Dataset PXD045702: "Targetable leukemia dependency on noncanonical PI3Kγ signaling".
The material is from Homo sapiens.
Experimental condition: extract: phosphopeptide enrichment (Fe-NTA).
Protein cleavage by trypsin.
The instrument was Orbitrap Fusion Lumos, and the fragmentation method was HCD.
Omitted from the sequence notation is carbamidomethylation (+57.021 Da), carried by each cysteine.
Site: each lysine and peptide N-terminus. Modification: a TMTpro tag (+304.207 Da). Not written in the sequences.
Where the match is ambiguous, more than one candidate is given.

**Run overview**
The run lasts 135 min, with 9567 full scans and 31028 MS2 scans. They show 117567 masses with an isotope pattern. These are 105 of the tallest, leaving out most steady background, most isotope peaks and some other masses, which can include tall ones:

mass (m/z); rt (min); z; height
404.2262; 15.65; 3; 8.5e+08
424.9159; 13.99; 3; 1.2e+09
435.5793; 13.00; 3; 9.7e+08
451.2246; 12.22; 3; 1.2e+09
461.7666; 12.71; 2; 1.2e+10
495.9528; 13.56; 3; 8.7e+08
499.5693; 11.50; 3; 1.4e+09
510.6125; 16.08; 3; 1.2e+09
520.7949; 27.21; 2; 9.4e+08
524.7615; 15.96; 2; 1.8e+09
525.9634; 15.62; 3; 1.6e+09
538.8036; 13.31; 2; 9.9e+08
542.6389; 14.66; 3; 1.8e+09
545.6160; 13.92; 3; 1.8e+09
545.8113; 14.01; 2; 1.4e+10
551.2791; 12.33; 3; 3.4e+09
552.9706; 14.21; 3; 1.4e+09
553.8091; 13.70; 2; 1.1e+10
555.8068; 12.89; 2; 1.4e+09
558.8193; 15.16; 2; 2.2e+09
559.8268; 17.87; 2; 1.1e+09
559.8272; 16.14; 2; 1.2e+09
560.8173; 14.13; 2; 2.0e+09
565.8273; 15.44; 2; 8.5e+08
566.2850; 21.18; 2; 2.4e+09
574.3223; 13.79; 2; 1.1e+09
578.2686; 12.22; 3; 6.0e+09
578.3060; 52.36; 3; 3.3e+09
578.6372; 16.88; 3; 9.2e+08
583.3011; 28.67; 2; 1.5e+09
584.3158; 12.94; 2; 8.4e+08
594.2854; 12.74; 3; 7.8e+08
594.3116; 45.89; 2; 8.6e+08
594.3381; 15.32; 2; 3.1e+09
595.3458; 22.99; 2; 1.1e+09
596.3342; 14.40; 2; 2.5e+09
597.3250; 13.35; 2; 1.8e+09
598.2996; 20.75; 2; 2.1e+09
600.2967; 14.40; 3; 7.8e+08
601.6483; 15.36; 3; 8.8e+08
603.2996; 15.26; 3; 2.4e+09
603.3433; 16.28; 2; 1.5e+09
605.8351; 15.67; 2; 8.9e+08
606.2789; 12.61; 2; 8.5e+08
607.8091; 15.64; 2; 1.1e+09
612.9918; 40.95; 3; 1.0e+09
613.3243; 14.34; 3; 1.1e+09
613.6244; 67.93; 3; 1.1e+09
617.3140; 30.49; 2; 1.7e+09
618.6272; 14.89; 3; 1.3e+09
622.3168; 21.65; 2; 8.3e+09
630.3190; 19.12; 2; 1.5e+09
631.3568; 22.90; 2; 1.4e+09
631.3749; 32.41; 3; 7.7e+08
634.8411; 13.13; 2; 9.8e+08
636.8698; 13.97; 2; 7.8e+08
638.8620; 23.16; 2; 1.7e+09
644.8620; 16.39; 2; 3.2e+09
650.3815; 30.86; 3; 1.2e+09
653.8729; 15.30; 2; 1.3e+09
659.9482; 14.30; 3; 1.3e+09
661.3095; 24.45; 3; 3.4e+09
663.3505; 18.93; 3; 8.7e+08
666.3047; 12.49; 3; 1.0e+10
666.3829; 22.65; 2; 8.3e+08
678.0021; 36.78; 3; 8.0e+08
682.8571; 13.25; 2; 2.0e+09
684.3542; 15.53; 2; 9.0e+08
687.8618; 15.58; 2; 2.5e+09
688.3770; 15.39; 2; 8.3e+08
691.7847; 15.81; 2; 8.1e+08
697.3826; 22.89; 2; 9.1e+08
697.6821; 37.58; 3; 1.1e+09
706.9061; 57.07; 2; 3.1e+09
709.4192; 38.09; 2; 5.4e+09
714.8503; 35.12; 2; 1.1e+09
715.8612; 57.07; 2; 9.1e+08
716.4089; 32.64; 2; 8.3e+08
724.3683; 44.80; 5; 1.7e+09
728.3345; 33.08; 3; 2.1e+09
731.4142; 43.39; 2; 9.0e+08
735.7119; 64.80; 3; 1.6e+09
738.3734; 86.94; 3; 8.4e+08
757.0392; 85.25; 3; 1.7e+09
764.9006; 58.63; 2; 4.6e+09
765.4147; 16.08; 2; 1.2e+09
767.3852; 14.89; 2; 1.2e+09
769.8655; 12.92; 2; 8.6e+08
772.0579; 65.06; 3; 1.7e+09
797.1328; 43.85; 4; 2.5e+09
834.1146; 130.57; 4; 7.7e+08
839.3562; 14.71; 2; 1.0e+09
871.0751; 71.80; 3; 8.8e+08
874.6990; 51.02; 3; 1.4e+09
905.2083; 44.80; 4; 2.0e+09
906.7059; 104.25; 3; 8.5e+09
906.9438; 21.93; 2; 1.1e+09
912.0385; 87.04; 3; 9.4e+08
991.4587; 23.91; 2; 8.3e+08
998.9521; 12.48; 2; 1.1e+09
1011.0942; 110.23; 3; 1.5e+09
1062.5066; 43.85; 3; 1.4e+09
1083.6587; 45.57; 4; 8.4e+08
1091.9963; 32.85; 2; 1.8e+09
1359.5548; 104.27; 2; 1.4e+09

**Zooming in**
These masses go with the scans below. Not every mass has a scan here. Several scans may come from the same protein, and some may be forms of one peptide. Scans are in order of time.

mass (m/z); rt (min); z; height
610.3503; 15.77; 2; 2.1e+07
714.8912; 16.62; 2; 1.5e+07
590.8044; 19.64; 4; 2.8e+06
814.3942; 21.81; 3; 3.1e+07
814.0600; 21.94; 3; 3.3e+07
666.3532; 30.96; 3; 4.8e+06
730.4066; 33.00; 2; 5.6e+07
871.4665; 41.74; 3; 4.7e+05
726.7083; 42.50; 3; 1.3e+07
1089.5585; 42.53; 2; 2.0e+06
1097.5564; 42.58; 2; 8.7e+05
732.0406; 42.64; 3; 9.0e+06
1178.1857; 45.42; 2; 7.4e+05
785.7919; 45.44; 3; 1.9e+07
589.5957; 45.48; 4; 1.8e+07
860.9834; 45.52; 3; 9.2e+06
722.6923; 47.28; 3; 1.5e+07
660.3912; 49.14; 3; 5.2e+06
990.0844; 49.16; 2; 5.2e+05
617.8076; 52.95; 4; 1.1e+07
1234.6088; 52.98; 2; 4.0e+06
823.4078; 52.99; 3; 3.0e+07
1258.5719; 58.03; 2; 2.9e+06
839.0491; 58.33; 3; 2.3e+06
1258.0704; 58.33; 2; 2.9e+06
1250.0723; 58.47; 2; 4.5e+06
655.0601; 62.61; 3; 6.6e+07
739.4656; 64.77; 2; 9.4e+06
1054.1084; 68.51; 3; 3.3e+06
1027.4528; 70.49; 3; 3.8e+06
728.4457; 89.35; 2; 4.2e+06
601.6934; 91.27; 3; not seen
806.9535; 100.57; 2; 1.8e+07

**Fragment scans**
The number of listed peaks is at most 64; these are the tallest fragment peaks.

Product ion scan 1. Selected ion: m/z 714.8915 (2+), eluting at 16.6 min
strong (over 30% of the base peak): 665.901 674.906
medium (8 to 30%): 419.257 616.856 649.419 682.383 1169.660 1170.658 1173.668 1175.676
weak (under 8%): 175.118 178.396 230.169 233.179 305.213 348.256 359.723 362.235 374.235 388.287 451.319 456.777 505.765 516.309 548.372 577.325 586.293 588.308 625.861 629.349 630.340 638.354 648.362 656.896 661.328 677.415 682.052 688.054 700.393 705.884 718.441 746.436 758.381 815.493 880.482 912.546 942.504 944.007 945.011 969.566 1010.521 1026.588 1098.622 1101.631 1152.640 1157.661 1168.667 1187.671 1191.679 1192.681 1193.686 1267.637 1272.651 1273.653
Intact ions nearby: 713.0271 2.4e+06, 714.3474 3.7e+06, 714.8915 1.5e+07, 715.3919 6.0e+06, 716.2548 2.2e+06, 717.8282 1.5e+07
Interpretation: GGPPS[Phospho]PTK
Match probability: 98%
Annotated peaks: whole tag at 305.21, y(4)-H3PO4^2 at 359.72, b(1) at 362.24, b(2) at 419.26, y(1) at 451.32, y(6)-H3PO4^2 at 456.78, y(6)^2 at 505.77, b(3) at 516.31, y(3) at 649.42, prec-H3PO4^2 at 665.90, b(5)-H3PO4 at 682.38, prec-H2O^2 at 705.88, y(4)-H3PO4 at 718.44, y(5)-H3PO4 at 815.49, b(7)-H3PO4 at 880.48, y(6)-H3PO4 at 912.55, y(7)-H3PO4 at 969.57, y(6) at 1010.52

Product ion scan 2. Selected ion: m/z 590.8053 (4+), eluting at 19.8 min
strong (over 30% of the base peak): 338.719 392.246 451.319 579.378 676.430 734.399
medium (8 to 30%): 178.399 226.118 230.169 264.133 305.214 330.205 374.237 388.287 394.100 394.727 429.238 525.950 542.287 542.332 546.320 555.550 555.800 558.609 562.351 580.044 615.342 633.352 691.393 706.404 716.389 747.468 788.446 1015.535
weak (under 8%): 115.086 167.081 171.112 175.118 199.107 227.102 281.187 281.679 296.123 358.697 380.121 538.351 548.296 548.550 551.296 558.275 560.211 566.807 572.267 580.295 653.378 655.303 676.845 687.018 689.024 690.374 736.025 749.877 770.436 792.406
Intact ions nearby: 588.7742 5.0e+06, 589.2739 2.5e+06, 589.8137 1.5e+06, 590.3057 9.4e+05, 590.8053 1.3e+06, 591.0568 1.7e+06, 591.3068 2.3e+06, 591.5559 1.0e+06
Interpretation: SPGST[Phospho]PTTPTSSQAPQK
Match probability: 60%
Next best: SPGSTPTT[Phospho]PTSSQAPQK - 25%
The fragments leave the site open.
Annotated peaks, assuming the first: internal-PT-CO at 171.11, internal-PT at 199.11, internal-PQ at 226.12, y(2)-NH3^2 at 281.68, whole tag at 305.21, y(3)-NH3^2 at 330.21, y(3)^2 at 338.72, y(4)^2 at 374.24, internal-T[Phospho]PT at 380.12, b(1) at 392.25, y(1) at 451.32, b(3) at 546.32, y(2)-NH3 at 562.35, internal-PTSSQA at 572.27, y(2) at 579.38, b(4)-H2O at 615.34, b(4) at 633.35, y(3) at 676.43, b(5)-H3PO4 at 716.39, y(4) at 747.47, b(8)-H3PO4 at 1015.54

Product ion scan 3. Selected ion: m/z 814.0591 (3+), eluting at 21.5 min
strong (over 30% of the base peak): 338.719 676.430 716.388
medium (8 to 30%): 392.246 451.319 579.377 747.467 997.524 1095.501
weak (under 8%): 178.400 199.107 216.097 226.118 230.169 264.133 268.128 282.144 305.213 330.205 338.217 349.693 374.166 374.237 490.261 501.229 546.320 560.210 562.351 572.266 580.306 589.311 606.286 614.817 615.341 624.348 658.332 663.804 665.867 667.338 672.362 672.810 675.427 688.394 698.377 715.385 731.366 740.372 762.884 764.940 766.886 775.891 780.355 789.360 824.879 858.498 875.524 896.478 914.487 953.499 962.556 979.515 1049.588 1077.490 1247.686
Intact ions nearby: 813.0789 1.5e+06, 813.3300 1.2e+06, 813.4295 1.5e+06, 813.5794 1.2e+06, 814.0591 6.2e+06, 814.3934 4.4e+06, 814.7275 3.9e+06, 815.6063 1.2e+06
Interpretation: SPGS[Phospho]TPTT[Phospho]PTSSQAPQK
Match probability: 55%
Next best: SPGST[Phospho]PTT[Phospho]PTSSQAPQK - 40%
The fragments leave the site open.
Annotated peaks, assuming the first: internal-TP at 199.11, internal-SQ at 216.10, internal-PQ at 226.12, whole tag at 305.21, y(3)-NH3^2 at 330.21, y(3)^2 at 338.72, internal-SSQA at 374.17, y(4)^2 at 374.24, b(1) at 392.25, y(1) at 451.32, internal-PTSSQ at 501.23, b(3) at 546.32, y(2)-NH3 at 562.35, internal-PTSSQA at 572.27, y(2) at 579.38, b(4)-H3PO4 at 615.34, y(9)^2 at 624.35, y(10)-H3PO4^2 at 665.87, y(3) at 676.43, b(5)-H3PO4 at 716.39, y(4) at 747.47, y(5)-NH3 at 858.50, y(5) at 875.52, b(7)-H3PO4 at 914.49, y(6) at 962.56, y(7) at 1049.59, b(8)-H3PO4 at 1095.50, y(9) at 1247.69

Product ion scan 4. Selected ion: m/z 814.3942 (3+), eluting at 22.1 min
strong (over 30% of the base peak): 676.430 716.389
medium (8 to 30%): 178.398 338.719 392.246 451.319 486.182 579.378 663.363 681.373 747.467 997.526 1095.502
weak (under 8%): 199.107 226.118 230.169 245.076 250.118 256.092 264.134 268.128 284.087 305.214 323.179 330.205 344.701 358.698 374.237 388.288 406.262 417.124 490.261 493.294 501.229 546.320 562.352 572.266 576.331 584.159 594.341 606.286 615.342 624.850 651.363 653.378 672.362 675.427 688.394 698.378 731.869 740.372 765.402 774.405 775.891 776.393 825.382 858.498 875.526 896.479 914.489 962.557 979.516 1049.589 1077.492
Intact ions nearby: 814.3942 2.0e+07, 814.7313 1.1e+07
Interpretation: SPGS[Phospho]TPTT[Phospho]PTSSQAPQK with an M+1 precursor
Match probability: 60%
Next best: SPGST[Phospho]PTT[Phospho]PTSSQAPQK with an M+1 precursor - 35%
The fragments leave the site open.
Annotated peaks, assuming the first: internal-TP at 199.11, internal-PQ at 226.12, whole tag at 305.21, y(3)-NH3^2 at 330.21, y(3)^2 at 338.72, y(4)^2 at 374.24, b(1) at 392.25, y(1) at 451.32, internal-PTSSQ at 501.23, b(3) at 546.32, y(2)-NH3 at 562.35, internal-PTSSQA at 572.27, y(2) at 579.38, b(4)-H3PO4 at 615.34, y(3) at 676.43, b(5)-H3PO4 at 716.39, y(4) at 747.47, y(5)-NH3 at 858.50, y(5) at 875.53, b(7)-H3PO4 at 914.49, y(6) at 962.56, y(7) at 1049.59, b(8)-H3PO4 at 1095.50

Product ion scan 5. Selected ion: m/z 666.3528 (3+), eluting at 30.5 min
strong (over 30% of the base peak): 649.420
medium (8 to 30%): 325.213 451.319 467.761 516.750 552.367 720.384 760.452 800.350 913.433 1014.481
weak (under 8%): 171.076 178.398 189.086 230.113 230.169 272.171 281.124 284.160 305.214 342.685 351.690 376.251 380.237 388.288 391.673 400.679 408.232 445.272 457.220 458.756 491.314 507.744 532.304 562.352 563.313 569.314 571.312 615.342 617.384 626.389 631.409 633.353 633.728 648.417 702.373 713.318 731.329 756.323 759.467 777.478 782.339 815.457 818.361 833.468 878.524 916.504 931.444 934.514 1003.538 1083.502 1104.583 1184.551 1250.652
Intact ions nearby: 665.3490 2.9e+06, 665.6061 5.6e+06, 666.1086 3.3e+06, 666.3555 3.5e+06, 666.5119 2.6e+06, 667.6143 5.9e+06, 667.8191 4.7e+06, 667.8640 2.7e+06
Interpretation: AS[Phospho]STSLTSTQPTK
Match probability: 85%
Next best: ASS[Phospho]TSLTSTQPTK - 15%
The fragments leave the site open.
Annotated peaks, assuming the first: internal-ST-H2O at 171.08, internal-ST at 189.09, internal-TQ at 230.11, whole tag at 305.21, y(3)^2 at 325.21, b(1) at 376.25, y(4)-H2O^2 at 380.24, b(2)-H3PO4 at 445.27, y(1) at 451.32, b(3)-H3PO4 at 532.30, y(2) at 552.37, y(3)-H2O at 631.41, b(4)-H3PO4 at 633.35, y(3) at 649.42, b(4)-H2O at 713.32, b(5)-H3PO4 at 720.38, b(4) at 731.33, y(4)-H2O at 759.47, y(4)-NH3 at 760.45, y(4) at 777.48, b(5)-H2O at 800.35, b(5) at 818.36, b(6)-H3PO4 at 833.47, y(5) at 878.52, b(6)-H2O at 913.43, b(6) at 931.44, b(7)-H3PO4 at 934.51, b(7)-H2O at 1014.48, b(10)-H3PO4 at 1250.65

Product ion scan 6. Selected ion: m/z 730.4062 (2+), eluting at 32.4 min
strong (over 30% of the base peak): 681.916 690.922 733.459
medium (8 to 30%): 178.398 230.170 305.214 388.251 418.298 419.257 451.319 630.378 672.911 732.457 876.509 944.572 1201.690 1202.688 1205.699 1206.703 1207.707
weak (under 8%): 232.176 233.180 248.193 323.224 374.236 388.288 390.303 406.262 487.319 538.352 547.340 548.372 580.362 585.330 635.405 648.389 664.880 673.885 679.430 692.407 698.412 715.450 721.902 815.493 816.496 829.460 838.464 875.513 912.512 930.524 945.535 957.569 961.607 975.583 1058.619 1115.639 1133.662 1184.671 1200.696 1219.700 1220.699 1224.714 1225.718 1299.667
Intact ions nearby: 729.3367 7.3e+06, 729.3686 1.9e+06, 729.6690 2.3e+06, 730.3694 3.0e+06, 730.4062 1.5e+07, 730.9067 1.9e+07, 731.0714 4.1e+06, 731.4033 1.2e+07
Interpretation: LET[Phospho]PPSK
Match probability: 99%
Annotated peaks: whole tag at 305.21, a(1) at 390.30, b(1) at 418.30, y(1) at 451.32, y(2) at 538.35, b(2) at 547.34, b(3)-H3PO4 at 630.38, y(3) at 635.41, y(4) at 732.46, y(5)-H3PO4 at 815.49

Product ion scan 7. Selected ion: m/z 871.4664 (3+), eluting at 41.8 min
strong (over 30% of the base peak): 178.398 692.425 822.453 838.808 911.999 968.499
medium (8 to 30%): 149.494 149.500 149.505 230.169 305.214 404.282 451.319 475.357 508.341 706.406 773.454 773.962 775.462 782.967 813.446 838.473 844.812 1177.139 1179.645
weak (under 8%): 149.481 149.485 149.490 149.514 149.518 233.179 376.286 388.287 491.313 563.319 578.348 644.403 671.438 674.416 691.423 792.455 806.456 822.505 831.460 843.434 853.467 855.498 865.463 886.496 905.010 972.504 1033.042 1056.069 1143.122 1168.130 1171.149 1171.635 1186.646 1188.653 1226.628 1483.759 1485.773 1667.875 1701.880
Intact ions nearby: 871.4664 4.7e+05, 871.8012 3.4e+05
Interpretation: VSSQFDPNKQT[Phospho]PSGK
Match probability: 99%
Annotated peaks: whole tag at 305.21, a(1) at 376.29, b(1) at 404.28, y(1) at 451.32, b(2) at 491.31, y(2) at 508.34, b(3) at 578.35, internal-PNK at 644.40, y(4)-H2O at 674.42, y(4) at 692.43, b(4) at 706.41, y(9)-H3PO4^2 at 773.96, y(5)-H3PO4 at 775.46, b(9)^2 at 806.46, prec-H3PO4^3 at 838.81, b(5) at 853.47, prec-H2O^3 at 865.46, y(11)-H3PO4^2 at 905.01, b(11)-H3PO4^2 at 912.00, b(6) at 968.50, y(14)-H3PO4^2 at 1056.07

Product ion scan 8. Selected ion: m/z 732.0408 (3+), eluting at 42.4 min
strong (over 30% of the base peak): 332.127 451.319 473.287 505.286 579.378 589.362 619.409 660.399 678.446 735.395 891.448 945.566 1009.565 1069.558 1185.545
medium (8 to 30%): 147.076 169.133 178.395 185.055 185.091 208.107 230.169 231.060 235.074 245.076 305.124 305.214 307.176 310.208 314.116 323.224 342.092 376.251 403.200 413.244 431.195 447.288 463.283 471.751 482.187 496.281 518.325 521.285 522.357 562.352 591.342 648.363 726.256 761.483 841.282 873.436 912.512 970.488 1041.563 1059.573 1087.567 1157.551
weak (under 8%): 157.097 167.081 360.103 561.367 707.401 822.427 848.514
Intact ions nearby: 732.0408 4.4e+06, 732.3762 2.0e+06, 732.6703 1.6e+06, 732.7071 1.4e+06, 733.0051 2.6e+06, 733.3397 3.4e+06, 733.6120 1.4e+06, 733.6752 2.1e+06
Interpretation: SAQGSSS[Phospho]PVPSM[Oxidation]VQK
Match probability: 95%
Annotated peaks: internal-PS-CO at 157.10, internal-PS-H2O at 167.08, internal-PS at 185.09, internal-SM[Oxidation] at 235.07, whole tag at 305.21, internal-PSM[Oxidation]-H2O at 314.12, internal-PSM[Oxidation] at 332.13, y(4)^2 at 413.24, internal-VPSM[Oxidation] at 431.20, y(1) at 451.32, b(2) at 463.28, y(6)-CH4SO^2 at 473.29, y(6)-H2O^2 at 496.28, y(6)^2 at 505.29, y(2)-H2O at 561.37, y(2)-NH3 at 562.35, y(2) at 579.38, b(3) at 591.34, b(4) at 648.36, y(3) at 678.45, a(5) at 707.40, b(5) at 735.40, y(4)-CH4SO at 761.48, b(6) at 822.43, y(5)-CH4SO at 848.51, b(7)-H3PO4 at 891.45, y(5) at 912.51, y(6)-CH4SO at 945.57, y(6) at 1009.57, b(9)-H3PO4 at 1087.57, a(9) at 1157.55, b(9) at 1185.55

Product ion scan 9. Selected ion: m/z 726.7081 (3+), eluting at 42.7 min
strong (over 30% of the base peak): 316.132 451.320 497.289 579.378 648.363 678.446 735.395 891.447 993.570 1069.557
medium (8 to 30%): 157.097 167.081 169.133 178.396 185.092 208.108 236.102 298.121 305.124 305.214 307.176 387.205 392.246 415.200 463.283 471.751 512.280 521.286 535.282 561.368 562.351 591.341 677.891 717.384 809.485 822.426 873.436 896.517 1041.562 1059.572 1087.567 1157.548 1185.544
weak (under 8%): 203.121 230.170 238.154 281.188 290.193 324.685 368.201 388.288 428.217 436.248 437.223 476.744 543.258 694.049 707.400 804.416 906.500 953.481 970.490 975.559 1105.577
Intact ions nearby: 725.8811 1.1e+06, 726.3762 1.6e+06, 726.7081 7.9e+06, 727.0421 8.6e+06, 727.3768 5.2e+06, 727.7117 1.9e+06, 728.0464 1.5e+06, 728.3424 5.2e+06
Compared with scan 8, the neutral mass is about 16.00 Da lighter. The peaks in common include that scan's b(3), b(4), b(5), b(6), b(9), y(1), y(2) and y(3). Shifted by that mass, divided by the ion's charge: scan 8's y(5) to 896.52, y(6) to 993.57, y(6)^2 to 497.29.
Interpretation: SAQGSSS[Phospho]PVPSMVQK
Match probability: 98%
Annotated peaks: internal-PS-CO at 157.10, internal-PS-H2O at 167.08, internal-PS at 185.09, y(2)^2 at 290.19, internal-PSM-H2O at 298.12, whole tag at 305.21, internal-PSM at 316.13, b(1) at 392.25, internal-VPSM at 415.20, y(1) at 451.32, b(2) at 463.28, y(6)^2 at 497.29, internal-PSMVQ at 543.26, y(2)-H2O at 561.37, y(2)-NH3 at 562.35, y(2) at 579.38, b(3) at 591.34, b(4) at 648.36, y(3) at 678.45, prec-H3PO4^3 at 694.05, a(5) at 707.40, b(5)-H2O at 717.38, b(5) at 735.40, b(6)-H2O at 804.42, y(4) at 809.49, b(6) at 822.43, b(7)-H3PO4 at 891.45, y(5) at 896.52, y(6)-H2O at 975.56, y(6) at 993.57, b(9)-H3PO4 at 1087.57, a(9) at 1157.55, b(9) at 1185.54

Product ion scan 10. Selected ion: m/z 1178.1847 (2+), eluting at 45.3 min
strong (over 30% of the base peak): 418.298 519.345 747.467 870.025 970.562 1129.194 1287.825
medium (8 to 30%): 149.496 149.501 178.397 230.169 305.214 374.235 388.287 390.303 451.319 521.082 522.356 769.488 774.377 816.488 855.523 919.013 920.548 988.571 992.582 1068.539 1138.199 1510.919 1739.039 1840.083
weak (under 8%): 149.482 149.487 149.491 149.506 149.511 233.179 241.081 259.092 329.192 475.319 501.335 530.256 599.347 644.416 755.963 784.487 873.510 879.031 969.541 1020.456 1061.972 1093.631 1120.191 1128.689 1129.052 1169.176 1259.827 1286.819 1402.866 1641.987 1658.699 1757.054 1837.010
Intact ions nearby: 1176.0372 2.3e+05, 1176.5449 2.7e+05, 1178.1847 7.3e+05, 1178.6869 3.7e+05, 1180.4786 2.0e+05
Interpretation: ITPPAAKPGS[Phospho]PQAK
Match probability: 99%
Annotated peaks: whole tag at 305.21, a(1) at 390.30, b(1) at 418.30, y(1) at 451.32, b(2)-H2O at 501.34, b(2) at 519.35, y(2) at 522.36, b(7)^2 at 644.42, y(4) at 747.47, b(10)-H3PO4^2 at 755.96, internal-PPAAK at 769.49, b(5) at 784.49, y(5)-H3PO4 at 816.49, b(6) at 855.52, y(12)-H3PO4^2 at 870.03, y(6)-H3PO4 at 873.51, y(12)^2 at 919.01, y(13)-H3PO4^2 at 920.55, y(13)^2 at 969.54, y(7)-H3PO4 at 970.56, y(7) at 1068.54, prec-H3PO4^2 at 1129.19, prec-H2O^2 at 1169.18, a(7) at 1259.83, b(7) at 1287.83, y(8)-H3PO4 at 1402.87, b(10)-H3PO4 at 1510.92, y(11)-H3PO4 at 1641.99, y(12)-H3PO4 at 1739.04, y(12) at 1837.01, y(13)-H3PO4 at 1840.08

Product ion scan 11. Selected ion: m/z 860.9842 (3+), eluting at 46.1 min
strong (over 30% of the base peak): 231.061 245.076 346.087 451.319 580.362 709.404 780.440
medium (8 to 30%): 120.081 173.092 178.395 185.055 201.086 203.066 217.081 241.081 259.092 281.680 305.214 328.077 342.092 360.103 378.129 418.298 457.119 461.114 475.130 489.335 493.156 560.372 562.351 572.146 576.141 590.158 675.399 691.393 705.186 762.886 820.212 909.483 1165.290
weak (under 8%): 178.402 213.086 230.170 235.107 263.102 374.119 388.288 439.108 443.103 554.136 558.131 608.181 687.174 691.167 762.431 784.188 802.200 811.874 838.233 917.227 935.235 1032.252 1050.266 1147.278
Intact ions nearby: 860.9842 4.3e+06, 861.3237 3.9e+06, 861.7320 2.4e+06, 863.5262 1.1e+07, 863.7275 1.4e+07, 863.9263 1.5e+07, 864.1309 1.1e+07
Interpretation: no peptide assigned

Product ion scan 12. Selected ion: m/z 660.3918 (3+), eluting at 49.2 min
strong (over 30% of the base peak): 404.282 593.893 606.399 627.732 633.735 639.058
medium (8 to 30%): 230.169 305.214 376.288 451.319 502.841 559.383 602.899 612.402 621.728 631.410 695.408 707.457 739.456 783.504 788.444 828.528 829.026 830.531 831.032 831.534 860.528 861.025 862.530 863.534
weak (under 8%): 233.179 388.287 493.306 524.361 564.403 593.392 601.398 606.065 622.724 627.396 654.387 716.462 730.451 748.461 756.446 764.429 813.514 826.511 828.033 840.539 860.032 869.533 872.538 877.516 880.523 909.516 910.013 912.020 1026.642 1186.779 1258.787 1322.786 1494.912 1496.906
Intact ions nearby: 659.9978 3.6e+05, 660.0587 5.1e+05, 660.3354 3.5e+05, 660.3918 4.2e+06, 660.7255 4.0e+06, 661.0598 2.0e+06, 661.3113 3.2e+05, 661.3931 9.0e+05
Interpretation: VPAKLS[Phospho]PM[Oxidation]K
Match probability: 99%
Annotated peaks: whole tag at 305.21, a(1) at 376.29, b(1) at 404.28, y(1) at 451.32, b(4)^2 at 502.84, b(5)^2 at 559.38, b(6)-H3PO4^2 at 593.89, internal-PAK at 601.40, prec-H3PO4^3 at 627.73, y(3)-CH4SO at 631.41, prec-CH4SO^3 at 639.06, prec-H2O^3 at 654.39, y(3) at 695.41, y(8)-H3PO4^2 at 739.46, y(8)-CH4SO^2 at 756.45, y(4)-H3PO4 at 764.43, y(8)^2 at 788.44, y(5)-H3PO4 at 877.52, b(6)-H3PO4 at 1186.78

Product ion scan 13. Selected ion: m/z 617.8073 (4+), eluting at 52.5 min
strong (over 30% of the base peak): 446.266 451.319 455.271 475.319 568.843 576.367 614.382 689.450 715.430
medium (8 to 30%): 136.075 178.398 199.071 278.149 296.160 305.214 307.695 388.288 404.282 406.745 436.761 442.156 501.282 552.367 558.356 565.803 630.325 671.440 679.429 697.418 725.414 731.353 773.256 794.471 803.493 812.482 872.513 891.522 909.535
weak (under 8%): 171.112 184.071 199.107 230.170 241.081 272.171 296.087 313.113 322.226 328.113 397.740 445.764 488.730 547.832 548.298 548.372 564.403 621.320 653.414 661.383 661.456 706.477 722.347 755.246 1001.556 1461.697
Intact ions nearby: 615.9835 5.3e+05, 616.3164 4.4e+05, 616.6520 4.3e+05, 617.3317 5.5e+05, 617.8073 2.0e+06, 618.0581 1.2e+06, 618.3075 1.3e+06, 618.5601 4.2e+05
Interpretation: VATLNS[Phospho]EEESDPPTYK
Match probability: 99%
Annotated peaks: immonium Y at 136.08, internal-PT-CO at 171.11, internal-PT at 199.11, internal-PPT-H2O at 278.15, internal-PPT at 296.16, whole tag at 305.21, y(2)^2 at 307.70, y(4)-H2O^2 at 397.74, b(1) at 404.28, y(4)^2 at 406.75, y(5)-H2O^2 at 446.27, y(1) at 451.32, y(5)^2 at 455.27, b(2) at 475.32, a(3) at 548.37, b(3)-H2O at 558.36, b(3) at 576.37, y(2) at 614.38, a(4) at 661.46, b(4)-H2O at 671.44, b(4) at 689.45, y(3)-H2O at 697.42, y(3) at 715.43, y(4)-H2O at 794.47, b(5) at 803.49, y(4) at 812.48, b(6)-H3PO4 at 872.51, y(5)-H2O at 891.52, y(5) at 909.54, b(7)-H3PO4 at 1001.56, b(11)-H3PO4 at 1461.70

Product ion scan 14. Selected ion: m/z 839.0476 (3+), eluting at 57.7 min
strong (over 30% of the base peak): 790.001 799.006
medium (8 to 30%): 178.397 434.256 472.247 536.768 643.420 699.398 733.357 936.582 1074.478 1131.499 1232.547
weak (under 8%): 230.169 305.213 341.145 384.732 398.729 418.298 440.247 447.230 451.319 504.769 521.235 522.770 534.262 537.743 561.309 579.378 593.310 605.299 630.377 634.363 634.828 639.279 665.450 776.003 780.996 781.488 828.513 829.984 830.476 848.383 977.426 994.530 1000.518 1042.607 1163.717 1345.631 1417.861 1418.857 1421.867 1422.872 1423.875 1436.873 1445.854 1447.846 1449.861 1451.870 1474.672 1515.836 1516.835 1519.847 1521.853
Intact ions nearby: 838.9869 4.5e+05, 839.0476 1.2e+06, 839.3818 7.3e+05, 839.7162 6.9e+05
Interpretation: EPVS[Phospho]PM[Oxidation]ELTGPEDGAASSGAGR
Match probability: 99%
Annotated peaks: whole tag at 305.21, b(1) at 434.26, y(5) at 447.23, y(6) at 534.26, y(12)^2 at 537.74, y(7) at 605.30, b(3) at 630.38, b(4)-H3PO4 at 699.40, y(9) at 733.36, y(10) at 848.38, y(11) at 977.43, y(12) at 1074.48, y(13) at 1131.50, y(14) at 1232.55, y(15) at 1345.63, y(16) at 1474.67

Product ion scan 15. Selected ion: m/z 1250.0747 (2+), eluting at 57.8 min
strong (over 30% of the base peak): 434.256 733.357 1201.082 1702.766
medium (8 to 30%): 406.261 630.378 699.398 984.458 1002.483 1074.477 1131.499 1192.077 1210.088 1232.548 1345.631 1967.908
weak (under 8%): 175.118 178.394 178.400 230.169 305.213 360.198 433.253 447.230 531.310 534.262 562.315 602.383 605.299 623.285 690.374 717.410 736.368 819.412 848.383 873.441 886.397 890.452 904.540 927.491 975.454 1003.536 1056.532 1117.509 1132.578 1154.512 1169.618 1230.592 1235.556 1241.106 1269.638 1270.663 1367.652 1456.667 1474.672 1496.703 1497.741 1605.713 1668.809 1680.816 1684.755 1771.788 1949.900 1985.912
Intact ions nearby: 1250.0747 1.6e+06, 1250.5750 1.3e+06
Against scan 14, the neutral mass is about 15.99 Da lighter. Shared peaks include that scan's y(7), y(9), y(10), y(12), y(13), y(14), y(15) and y(16).
Interpretation: EPVS[Phospho]PMELTGPEDGAASSGAGR
Match probability: 99%
Annotated peaks: y(1) at 175.12, whole tag at 305.21, y(4) at 360.20, a(1) at 406.26, b(1) at 434.26, y(5) at 447.23, b(2) at 531.31, y(6) at 534.26, a(3) at 602.38, y(7) at 605.30, b(3) at 630.38, b(4)-H3PO4 at 699.40, y(9) at 733.36, y(10) at 848.38, y(19)-H3PO4^2 at 886.40, b(6)-H3PO4 at 927.49, y(21)-H3PO4^2 at 984.46, b(7)-H3PO4 at 1056.53, y(12) at 1074.48, y(13) at 1131.50, b(7) at 1154.51, b(8)-H3PO4 at 1169.62, prec-H3PO4^2 at 1201.08, y(14) at 1232.55, b(9)-H3PO4 at 1270.66, y(15) at 1345.63, y(16)-H2O at 1456.67, y(16) at 1474.67, y(17) at 1605.71, b(13)-H3PO4 at 1668.81, y(18)-H2O at 1684.76, y(18) at 1702.77, y(19)-H3PO4 at 1771.79, y(21)-H3PO4 at 1967.91

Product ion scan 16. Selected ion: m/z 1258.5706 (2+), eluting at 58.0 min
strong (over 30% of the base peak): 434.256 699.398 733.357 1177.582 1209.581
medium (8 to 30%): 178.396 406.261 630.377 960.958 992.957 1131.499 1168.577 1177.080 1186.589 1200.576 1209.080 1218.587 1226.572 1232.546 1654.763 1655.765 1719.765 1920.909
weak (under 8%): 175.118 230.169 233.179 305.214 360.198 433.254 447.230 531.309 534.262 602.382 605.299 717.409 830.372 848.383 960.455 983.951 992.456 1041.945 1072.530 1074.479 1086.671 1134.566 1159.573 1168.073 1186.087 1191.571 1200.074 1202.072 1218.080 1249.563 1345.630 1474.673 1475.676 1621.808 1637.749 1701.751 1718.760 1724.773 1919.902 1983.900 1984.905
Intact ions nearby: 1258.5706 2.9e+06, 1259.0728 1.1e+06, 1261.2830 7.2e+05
Interpretation: EPVS[Phospho]PM[Oxidation]ELTGPEDGAASSGAGR with an M+1 precursor
Match probability: 99%
Annotated peaks: y(1) at 175.12, whole tag at 305.21, y(4) at 360.20, a(1) at 406.26, b(1) at 434.26, y(5) at 447.23, b(2) at 531.31, y(6) at 534.26, a(3) at 602.38, y(7) at 605.30, b(3) at 630.38, b(4)-H3PO4 at 699.40, y(9) at 733.36, y(10)-H2O at 830.37, y(10) at 848.38, y(21)-H3PO4^2 at 992.46, y(21)-H3PO4^2 iso1 at 992.96, b(7)-H3PO4 at 1072.53, y(12) at 1074.48, y(13) at 1131.50, prec-H3PO4^2 at 1209.08, prec-H3PO4^2 iso1 at 1209.58, y(14) at 1232.55, prec-NH3^2 at 1249.56, y(15) at 1345.63, y(16) at 1474.67, y(16) iso1 at 1475.68, y(18)-CH4SO at 1654.76, y(18)-CH4SO iso1 at 1655.77, y(18) at 1718.76, y(18) iso1 at 1719.77, y(21)-H3PO4 at 1983.90, y(21)-H3PO4 iso1 at 1984.91

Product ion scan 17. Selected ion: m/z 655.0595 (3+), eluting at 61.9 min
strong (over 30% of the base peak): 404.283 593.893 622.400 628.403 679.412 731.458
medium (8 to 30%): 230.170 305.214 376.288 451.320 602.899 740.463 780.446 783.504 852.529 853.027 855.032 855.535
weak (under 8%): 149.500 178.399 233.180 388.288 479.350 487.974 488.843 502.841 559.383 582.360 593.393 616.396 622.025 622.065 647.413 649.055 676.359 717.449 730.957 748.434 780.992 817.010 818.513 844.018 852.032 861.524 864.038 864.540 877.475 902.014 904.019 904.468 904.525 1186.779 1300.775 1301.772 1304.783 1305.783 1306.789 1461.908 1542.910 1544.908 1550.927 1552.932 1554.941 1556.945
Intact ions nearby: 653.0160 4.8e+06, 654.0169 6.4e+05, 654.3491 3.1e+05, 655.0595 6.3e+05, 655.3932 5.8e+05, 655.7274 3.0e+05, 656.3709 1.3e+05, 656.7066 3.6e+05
Compared with scan 12, the neutral mass is about 16.00 Da lighter. Shared peaks include scan 12's b(1), b(4)^2, b(5)^2 and y(1). Moved by the same mass, divided by the ion's charge: scan 12's y(3) to 679.41, y(8)^2 to 780.45.
Interpretation: VPAKLS[Phospho]PMK
Match probability: 99%
Annotated peaks: whole tag at 305.21, a(1) at 376.29, b(1) at 404.28, y(1) at 451.32, b(4)^2 at 502.84, b(5)^2 at 559.38, y(2) at 582.36, b(6)-H3PO4^2 at 593.89, prec-H3PO4^3 at 622.40, y(6)-H3PO4^2 at 647.41, prec-H2O^3 at 649.06, y(3) at 679.41, y(8)-H3PO4^2 at 731.46, y(4)-H3PO4 at 748.43, y(8)^2 at 780.45, y(5)-H3PO4 at 861.52, b(6)-H3PO4 at 1186.78, y(8)-H3PO4 at 1461.91

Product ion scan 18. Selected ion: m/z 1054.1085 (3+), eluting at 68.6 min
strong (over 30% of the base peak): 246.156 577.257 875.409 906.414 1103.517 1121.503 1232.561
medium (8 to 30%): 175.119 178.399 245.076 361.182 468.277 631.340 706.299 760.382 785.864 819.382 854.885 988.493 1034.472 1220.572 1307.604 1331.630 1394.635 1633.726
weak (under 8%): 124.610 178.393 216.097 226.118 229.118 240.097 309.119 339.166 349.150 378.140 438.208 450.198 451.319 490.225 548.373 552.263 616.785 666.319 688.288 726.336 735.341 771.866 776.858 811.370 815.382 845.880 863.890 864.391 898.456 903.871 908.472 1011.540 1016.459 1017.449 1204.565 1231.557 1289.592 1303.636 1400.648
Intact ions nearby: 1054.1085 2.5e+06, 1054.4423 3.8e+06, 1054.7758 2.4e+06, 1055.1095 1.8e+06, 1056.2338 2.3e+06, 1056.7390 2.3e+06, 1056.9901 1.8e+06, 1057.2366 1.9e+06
Interpretation: YYEDLDEVS[Phospho]S[Phospho]TSSVSQSLESEDAR
Match probability: 55%
Next best: YYEDLDEVS[Phospho]ST[Phospho]SSVSQSLESEDAR - 20%; YYEDLDEVSS[Phospho]T[Phospho]SSVSQSLESEDAR - 15%
The fragments leave the site open.
Annotated peaks, assuming the first: y(1) at 175.12, internal-SQ at 216.10, internal-DL at 229.12, internal-ED at 245.08, y(2) at 246.16, y(3) at 361.18, b(1) at 468.28, y(4) at 490.23, y(5) at 577.26, b(2) at 631.34, y(6)-H2O at 688.29, y(6) at 706.30, b(3) at 760.38, y(7) at 819.38, b(4) at 875.41, y(8) at 906.41, b(5) at 988.49, y(9)-H2O at 1016.46, y(9)-NH3 at 1017.45, y(9) at 1034.47, b(6) at 1103.52, y(10) at 1121.50, a(7) at 1204.57, y(11) at 1220.57, b(7) at 1232.56, y(12)-H2O at 1289.59, a(8) at 1303.64, y(12) at 1307.60, b(8) at 1331.63, y(13) at 1394.64, b(9)-H3PO4 at 1400.65

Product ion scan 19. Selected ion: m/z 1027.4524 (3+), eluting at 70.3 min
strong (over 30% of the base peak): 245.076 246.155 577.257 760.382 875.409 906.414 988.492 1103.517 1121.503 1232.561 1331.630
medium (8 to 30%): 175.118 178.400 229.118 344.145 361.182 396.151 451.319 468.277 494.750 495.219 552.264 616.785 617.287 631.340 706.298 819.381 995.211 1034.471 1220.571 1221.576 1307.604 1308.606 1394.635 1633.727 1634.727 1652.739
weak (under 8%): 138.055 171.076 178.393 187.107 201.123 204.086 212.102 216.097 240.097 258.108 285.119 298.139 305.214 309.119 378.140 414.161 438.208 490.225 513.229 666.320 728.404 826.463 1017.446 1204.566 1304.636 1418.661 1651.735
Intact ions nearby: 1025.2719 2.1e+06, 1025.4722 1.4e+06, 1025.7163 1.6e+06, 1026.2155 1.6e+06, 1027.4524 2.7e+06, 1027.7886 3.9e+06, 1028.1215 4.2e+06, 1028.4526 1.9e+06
Interpretation: YYEDLDEVSS[Phospho]TSSVSQSLESEDAR
Match probability: 60%
Next best: YYEDLDEVSST[Phospho]SSVSQSLESEDAR - 35%
The fragments leave the site open.
Annotated peaks, assuming the first: y(1) at 175.12, internal-VS at 187.11, internal-SL at 201.12, internal-SQ at 216.10, internal-DL at 229.12, internal-ED at 245.08, y(2) at 246.16, whole tag at 305.21, internal-DLD at 344.15, y(3) at 361.18, b(1) at 468.28, y(4) at 490.23, y(5) at 577.26, b(2) at 631.34, y(6) at 706.30, b(3) at 760.38, y(7) at 819.38, b(4) at 875.41, y(8) at 906.41, b(5) at 988.49, y(9)-NH3 at 1017.45, y(9) at 1034.47, b(6) at 1103.52, y(10) at 1121.50, a(7) at 1204.57, y(11) at 1220.57, y(11) iso1 at 1221.58, b(7) at 1232.56, y(12) at 1307.60, y(12) iso1 at 1308.61, b(8) at 1331.63, y(13) at 1394.64, b(9) at 1418.66, y(16)-H3PO4 at 1651.74, y(16)-H3PO4 iso1 at 1652.74

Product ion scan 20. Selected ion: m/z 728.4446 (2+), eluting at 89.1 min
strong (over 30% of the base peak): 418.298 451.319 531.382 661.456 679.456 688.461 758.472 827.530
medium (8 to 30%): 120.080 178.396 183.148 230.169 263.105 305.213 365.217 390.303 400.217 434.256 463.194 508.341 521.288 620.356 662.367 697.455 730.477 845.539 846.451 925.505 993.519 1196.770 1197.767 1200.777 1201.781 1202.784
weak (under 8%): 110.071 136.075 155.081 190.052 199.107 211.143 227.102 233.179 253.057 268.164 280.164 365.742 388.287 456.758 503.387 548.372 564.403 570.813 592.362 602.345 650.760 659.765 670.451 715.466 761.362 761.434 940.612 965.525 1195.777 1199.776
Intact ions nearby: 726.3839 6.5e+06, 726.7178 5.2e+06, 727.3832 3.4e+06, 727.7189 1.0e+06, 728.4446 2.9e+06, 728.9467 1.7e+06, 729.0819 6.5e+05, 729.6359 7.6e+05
Interpretation: LLPS[Phospho]PLK
Match probability: 95%
Annotated peaks: internal-LP-CO at 183.15, internal-LP at 211.14, whole tag at 305.21, y(4)-H3PO4^2 at 365.74, a(1) at 390.30, b(1) at 418.30, y(1) at 451.32, a(2) at 503.39, b(2) at 531.38, y(2) at 564.40, y(3) at 661.46, prec-H3PO4^2 at 679.46, b(4)-H3PO4 at 697.46, y(4)-H3PO4 at 730.48, y(5)-H3PO4 at 827.53, y(5) at 925.51, y(6)-H3PO4 at 940.61

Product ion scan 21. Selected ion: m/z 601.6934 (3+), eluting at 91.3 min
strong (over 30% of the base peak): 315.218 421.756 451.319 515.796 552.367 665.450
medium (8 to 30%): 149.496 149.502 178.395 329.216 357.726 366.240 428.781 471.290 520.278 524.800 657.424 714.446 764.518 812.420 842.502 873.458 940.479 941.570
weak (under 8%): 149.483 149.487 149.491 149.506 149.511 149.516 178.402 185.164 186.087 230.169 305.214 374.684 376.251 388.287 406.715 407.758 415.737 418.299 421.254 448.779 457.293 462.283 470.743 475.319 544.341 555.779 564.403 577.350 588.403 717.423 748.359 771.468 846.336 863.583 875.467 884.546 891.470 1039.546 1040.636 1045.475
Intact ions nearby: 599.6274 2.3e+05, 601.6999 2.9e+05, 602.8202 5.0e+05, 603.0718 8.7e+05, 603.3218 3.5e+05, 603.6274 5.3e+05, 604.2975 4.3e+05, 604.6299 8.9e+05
Interpretation: AVS[Phospho]LGQVVITK
Match probability: 99%
Annotated peaks: whole tag at 305.21, b(1) at 376.25, y(1) at 451.32, b(2) at 475.32, b(3)-H3PO4 at 544.34, y(2) at 552.37, b(4)-H3PO4 at 657.42, y(3) at 665.45, b(5)-H3PO4 at 714.45, y(4) at 764.52, b(5) at 812.42, b(6)-H3PO4 at 842.50, y(5) at 863.58, b(6) at 940.48, b(7)-H3PO4 at 941.57, b(7) at 1039.55, b(8)-H3PO4 at 1040.64

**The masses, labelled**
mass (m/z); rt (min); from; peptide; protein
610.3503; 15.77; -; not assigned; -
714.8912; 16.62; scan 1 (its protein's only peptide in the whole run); GGPPS[Phospho]PTK; MAGI3 (rests on one peptide)
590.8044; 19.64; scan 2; SPGST[Phospho]PTTPTSSQAPQK (site uncertain); NUP214
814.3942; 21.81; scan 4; SPGS[Phospho]TPTT[Phospho]PTSSQAPQK with an M+1 precursor (site uncertain); NUP214
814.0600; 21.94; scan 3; SPGS[Phospho]TPTT[Phospho]PTSSQAPQK (site uncertain); NUP214
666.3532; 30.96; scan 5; AS[Phospho]STSLTSTQPTK (site uncertain); NUP214
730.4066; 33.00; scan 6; LET[Phospho]PPSK; NUP214
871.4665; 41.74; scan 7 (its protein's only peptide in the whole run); VSSQFDPNKQT[Phospho]PSGK; EXOSC10 (rests on one peptide)
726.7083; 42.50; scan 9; SAQGSSS[Phospho]PVPSMVQK; NUP214
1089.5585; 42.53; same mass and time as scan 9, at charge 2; SAQGSSS[Phospho]PVPSMVQK; NUP214
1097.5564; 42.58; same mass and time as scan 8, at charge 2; SAQGSSS[Phospho]PVPSM[Oxidation]VQK; NUP214
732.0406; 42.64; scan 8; SAQGSSS[Phospho]PVPSM[Oxidation]VQK; NUP214
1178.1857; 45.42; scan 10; ITPPAAKPGS[Phospho]PQAK; NUP214
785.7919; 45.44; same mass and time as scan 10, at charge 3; ITPPAAKPGS[Phospho]PQAK; NUP214
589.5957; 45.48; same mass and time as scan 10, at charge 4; ITPPAAKPGS[Phospho]PQAK; NUP214
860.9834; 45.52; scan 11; not assigned; -
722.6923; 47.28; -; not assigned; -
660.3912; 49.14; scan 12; VPAKLS[Phospho]PM[Oxidation]K; NUP214
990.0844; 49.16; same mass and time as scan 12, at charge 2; VPAKLS[Phospho]PM[Oxidation]K; NUP214
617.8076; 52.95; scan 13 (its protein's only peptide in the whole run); VATLNS[Phospho]EEESDPPTYK; HDLBP (rests on one peptide)
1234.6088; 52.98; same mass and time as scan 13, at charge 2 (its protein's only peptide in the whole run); VATLNS[Phospho]EEESDPPTYK; HDLBP (rests on one peptide)
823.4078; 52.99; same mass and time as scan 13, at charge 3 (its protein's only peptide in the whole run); VATLNS[Phospho]EEESDPPTYK; HDLBP (rests on one peptide)
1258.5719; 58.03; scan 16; EPVS[Phospho]PM[Oxidation]ELTGPEDGAASSGAGR with an M+1 precursor; KDM4B
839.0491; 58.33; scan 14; EPVS[Phospho]PM[Oxidation]ELTGPEDGAASSGAGR; KDM4B
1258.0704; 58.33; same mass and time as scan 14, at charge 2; EPVS[Phospho]PM[Oxidation]ELTGPEDGAASSGAGR; KDM4B
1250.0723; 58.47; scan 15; EPVS[Phospho]PMELTGPEDGAASSGAGR; KDM4B
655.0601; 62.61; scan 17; VPAKLS[Phospho]PMK; NUP214
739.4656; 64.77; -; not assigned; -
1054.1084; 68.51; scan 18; YYEDLDEVS[Phospho]S[Phospho]TSSVSQSLESEDAR (site uncertain); NUP214
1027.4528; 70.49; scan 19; YYEDLDEVSS[Phospho]TSSVSQSLESEDAR (site uncertain); NUP214
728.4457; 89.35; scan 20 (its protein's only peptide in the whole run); LLPS[Phospho]PLK; INTS9 (rests on one peptide)
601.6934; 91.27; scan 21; AVS[Phospho]LGQVVITK; KDM4B
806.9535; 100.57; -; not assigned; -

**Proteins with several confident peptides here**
- Scans 2, 3, 4, 5, 6, 8, 9, 10, 12, 17, 18 and 19: 7 peptides of Nuclear pore complex protein Nup214 (NUP214, P35658). These scans cover residues 430-446, 651-665, 669-682, 935-943, 977-1000, 1310-1316 and 1352-1364 of its 2090 residues.
- Scans 14, 15, 16 and 21: 2 peptides of Lysine-specific demethylase 4B (KDM4B, O94953). These scans cover residues 563-584 and 918-928 of its 1096 residues.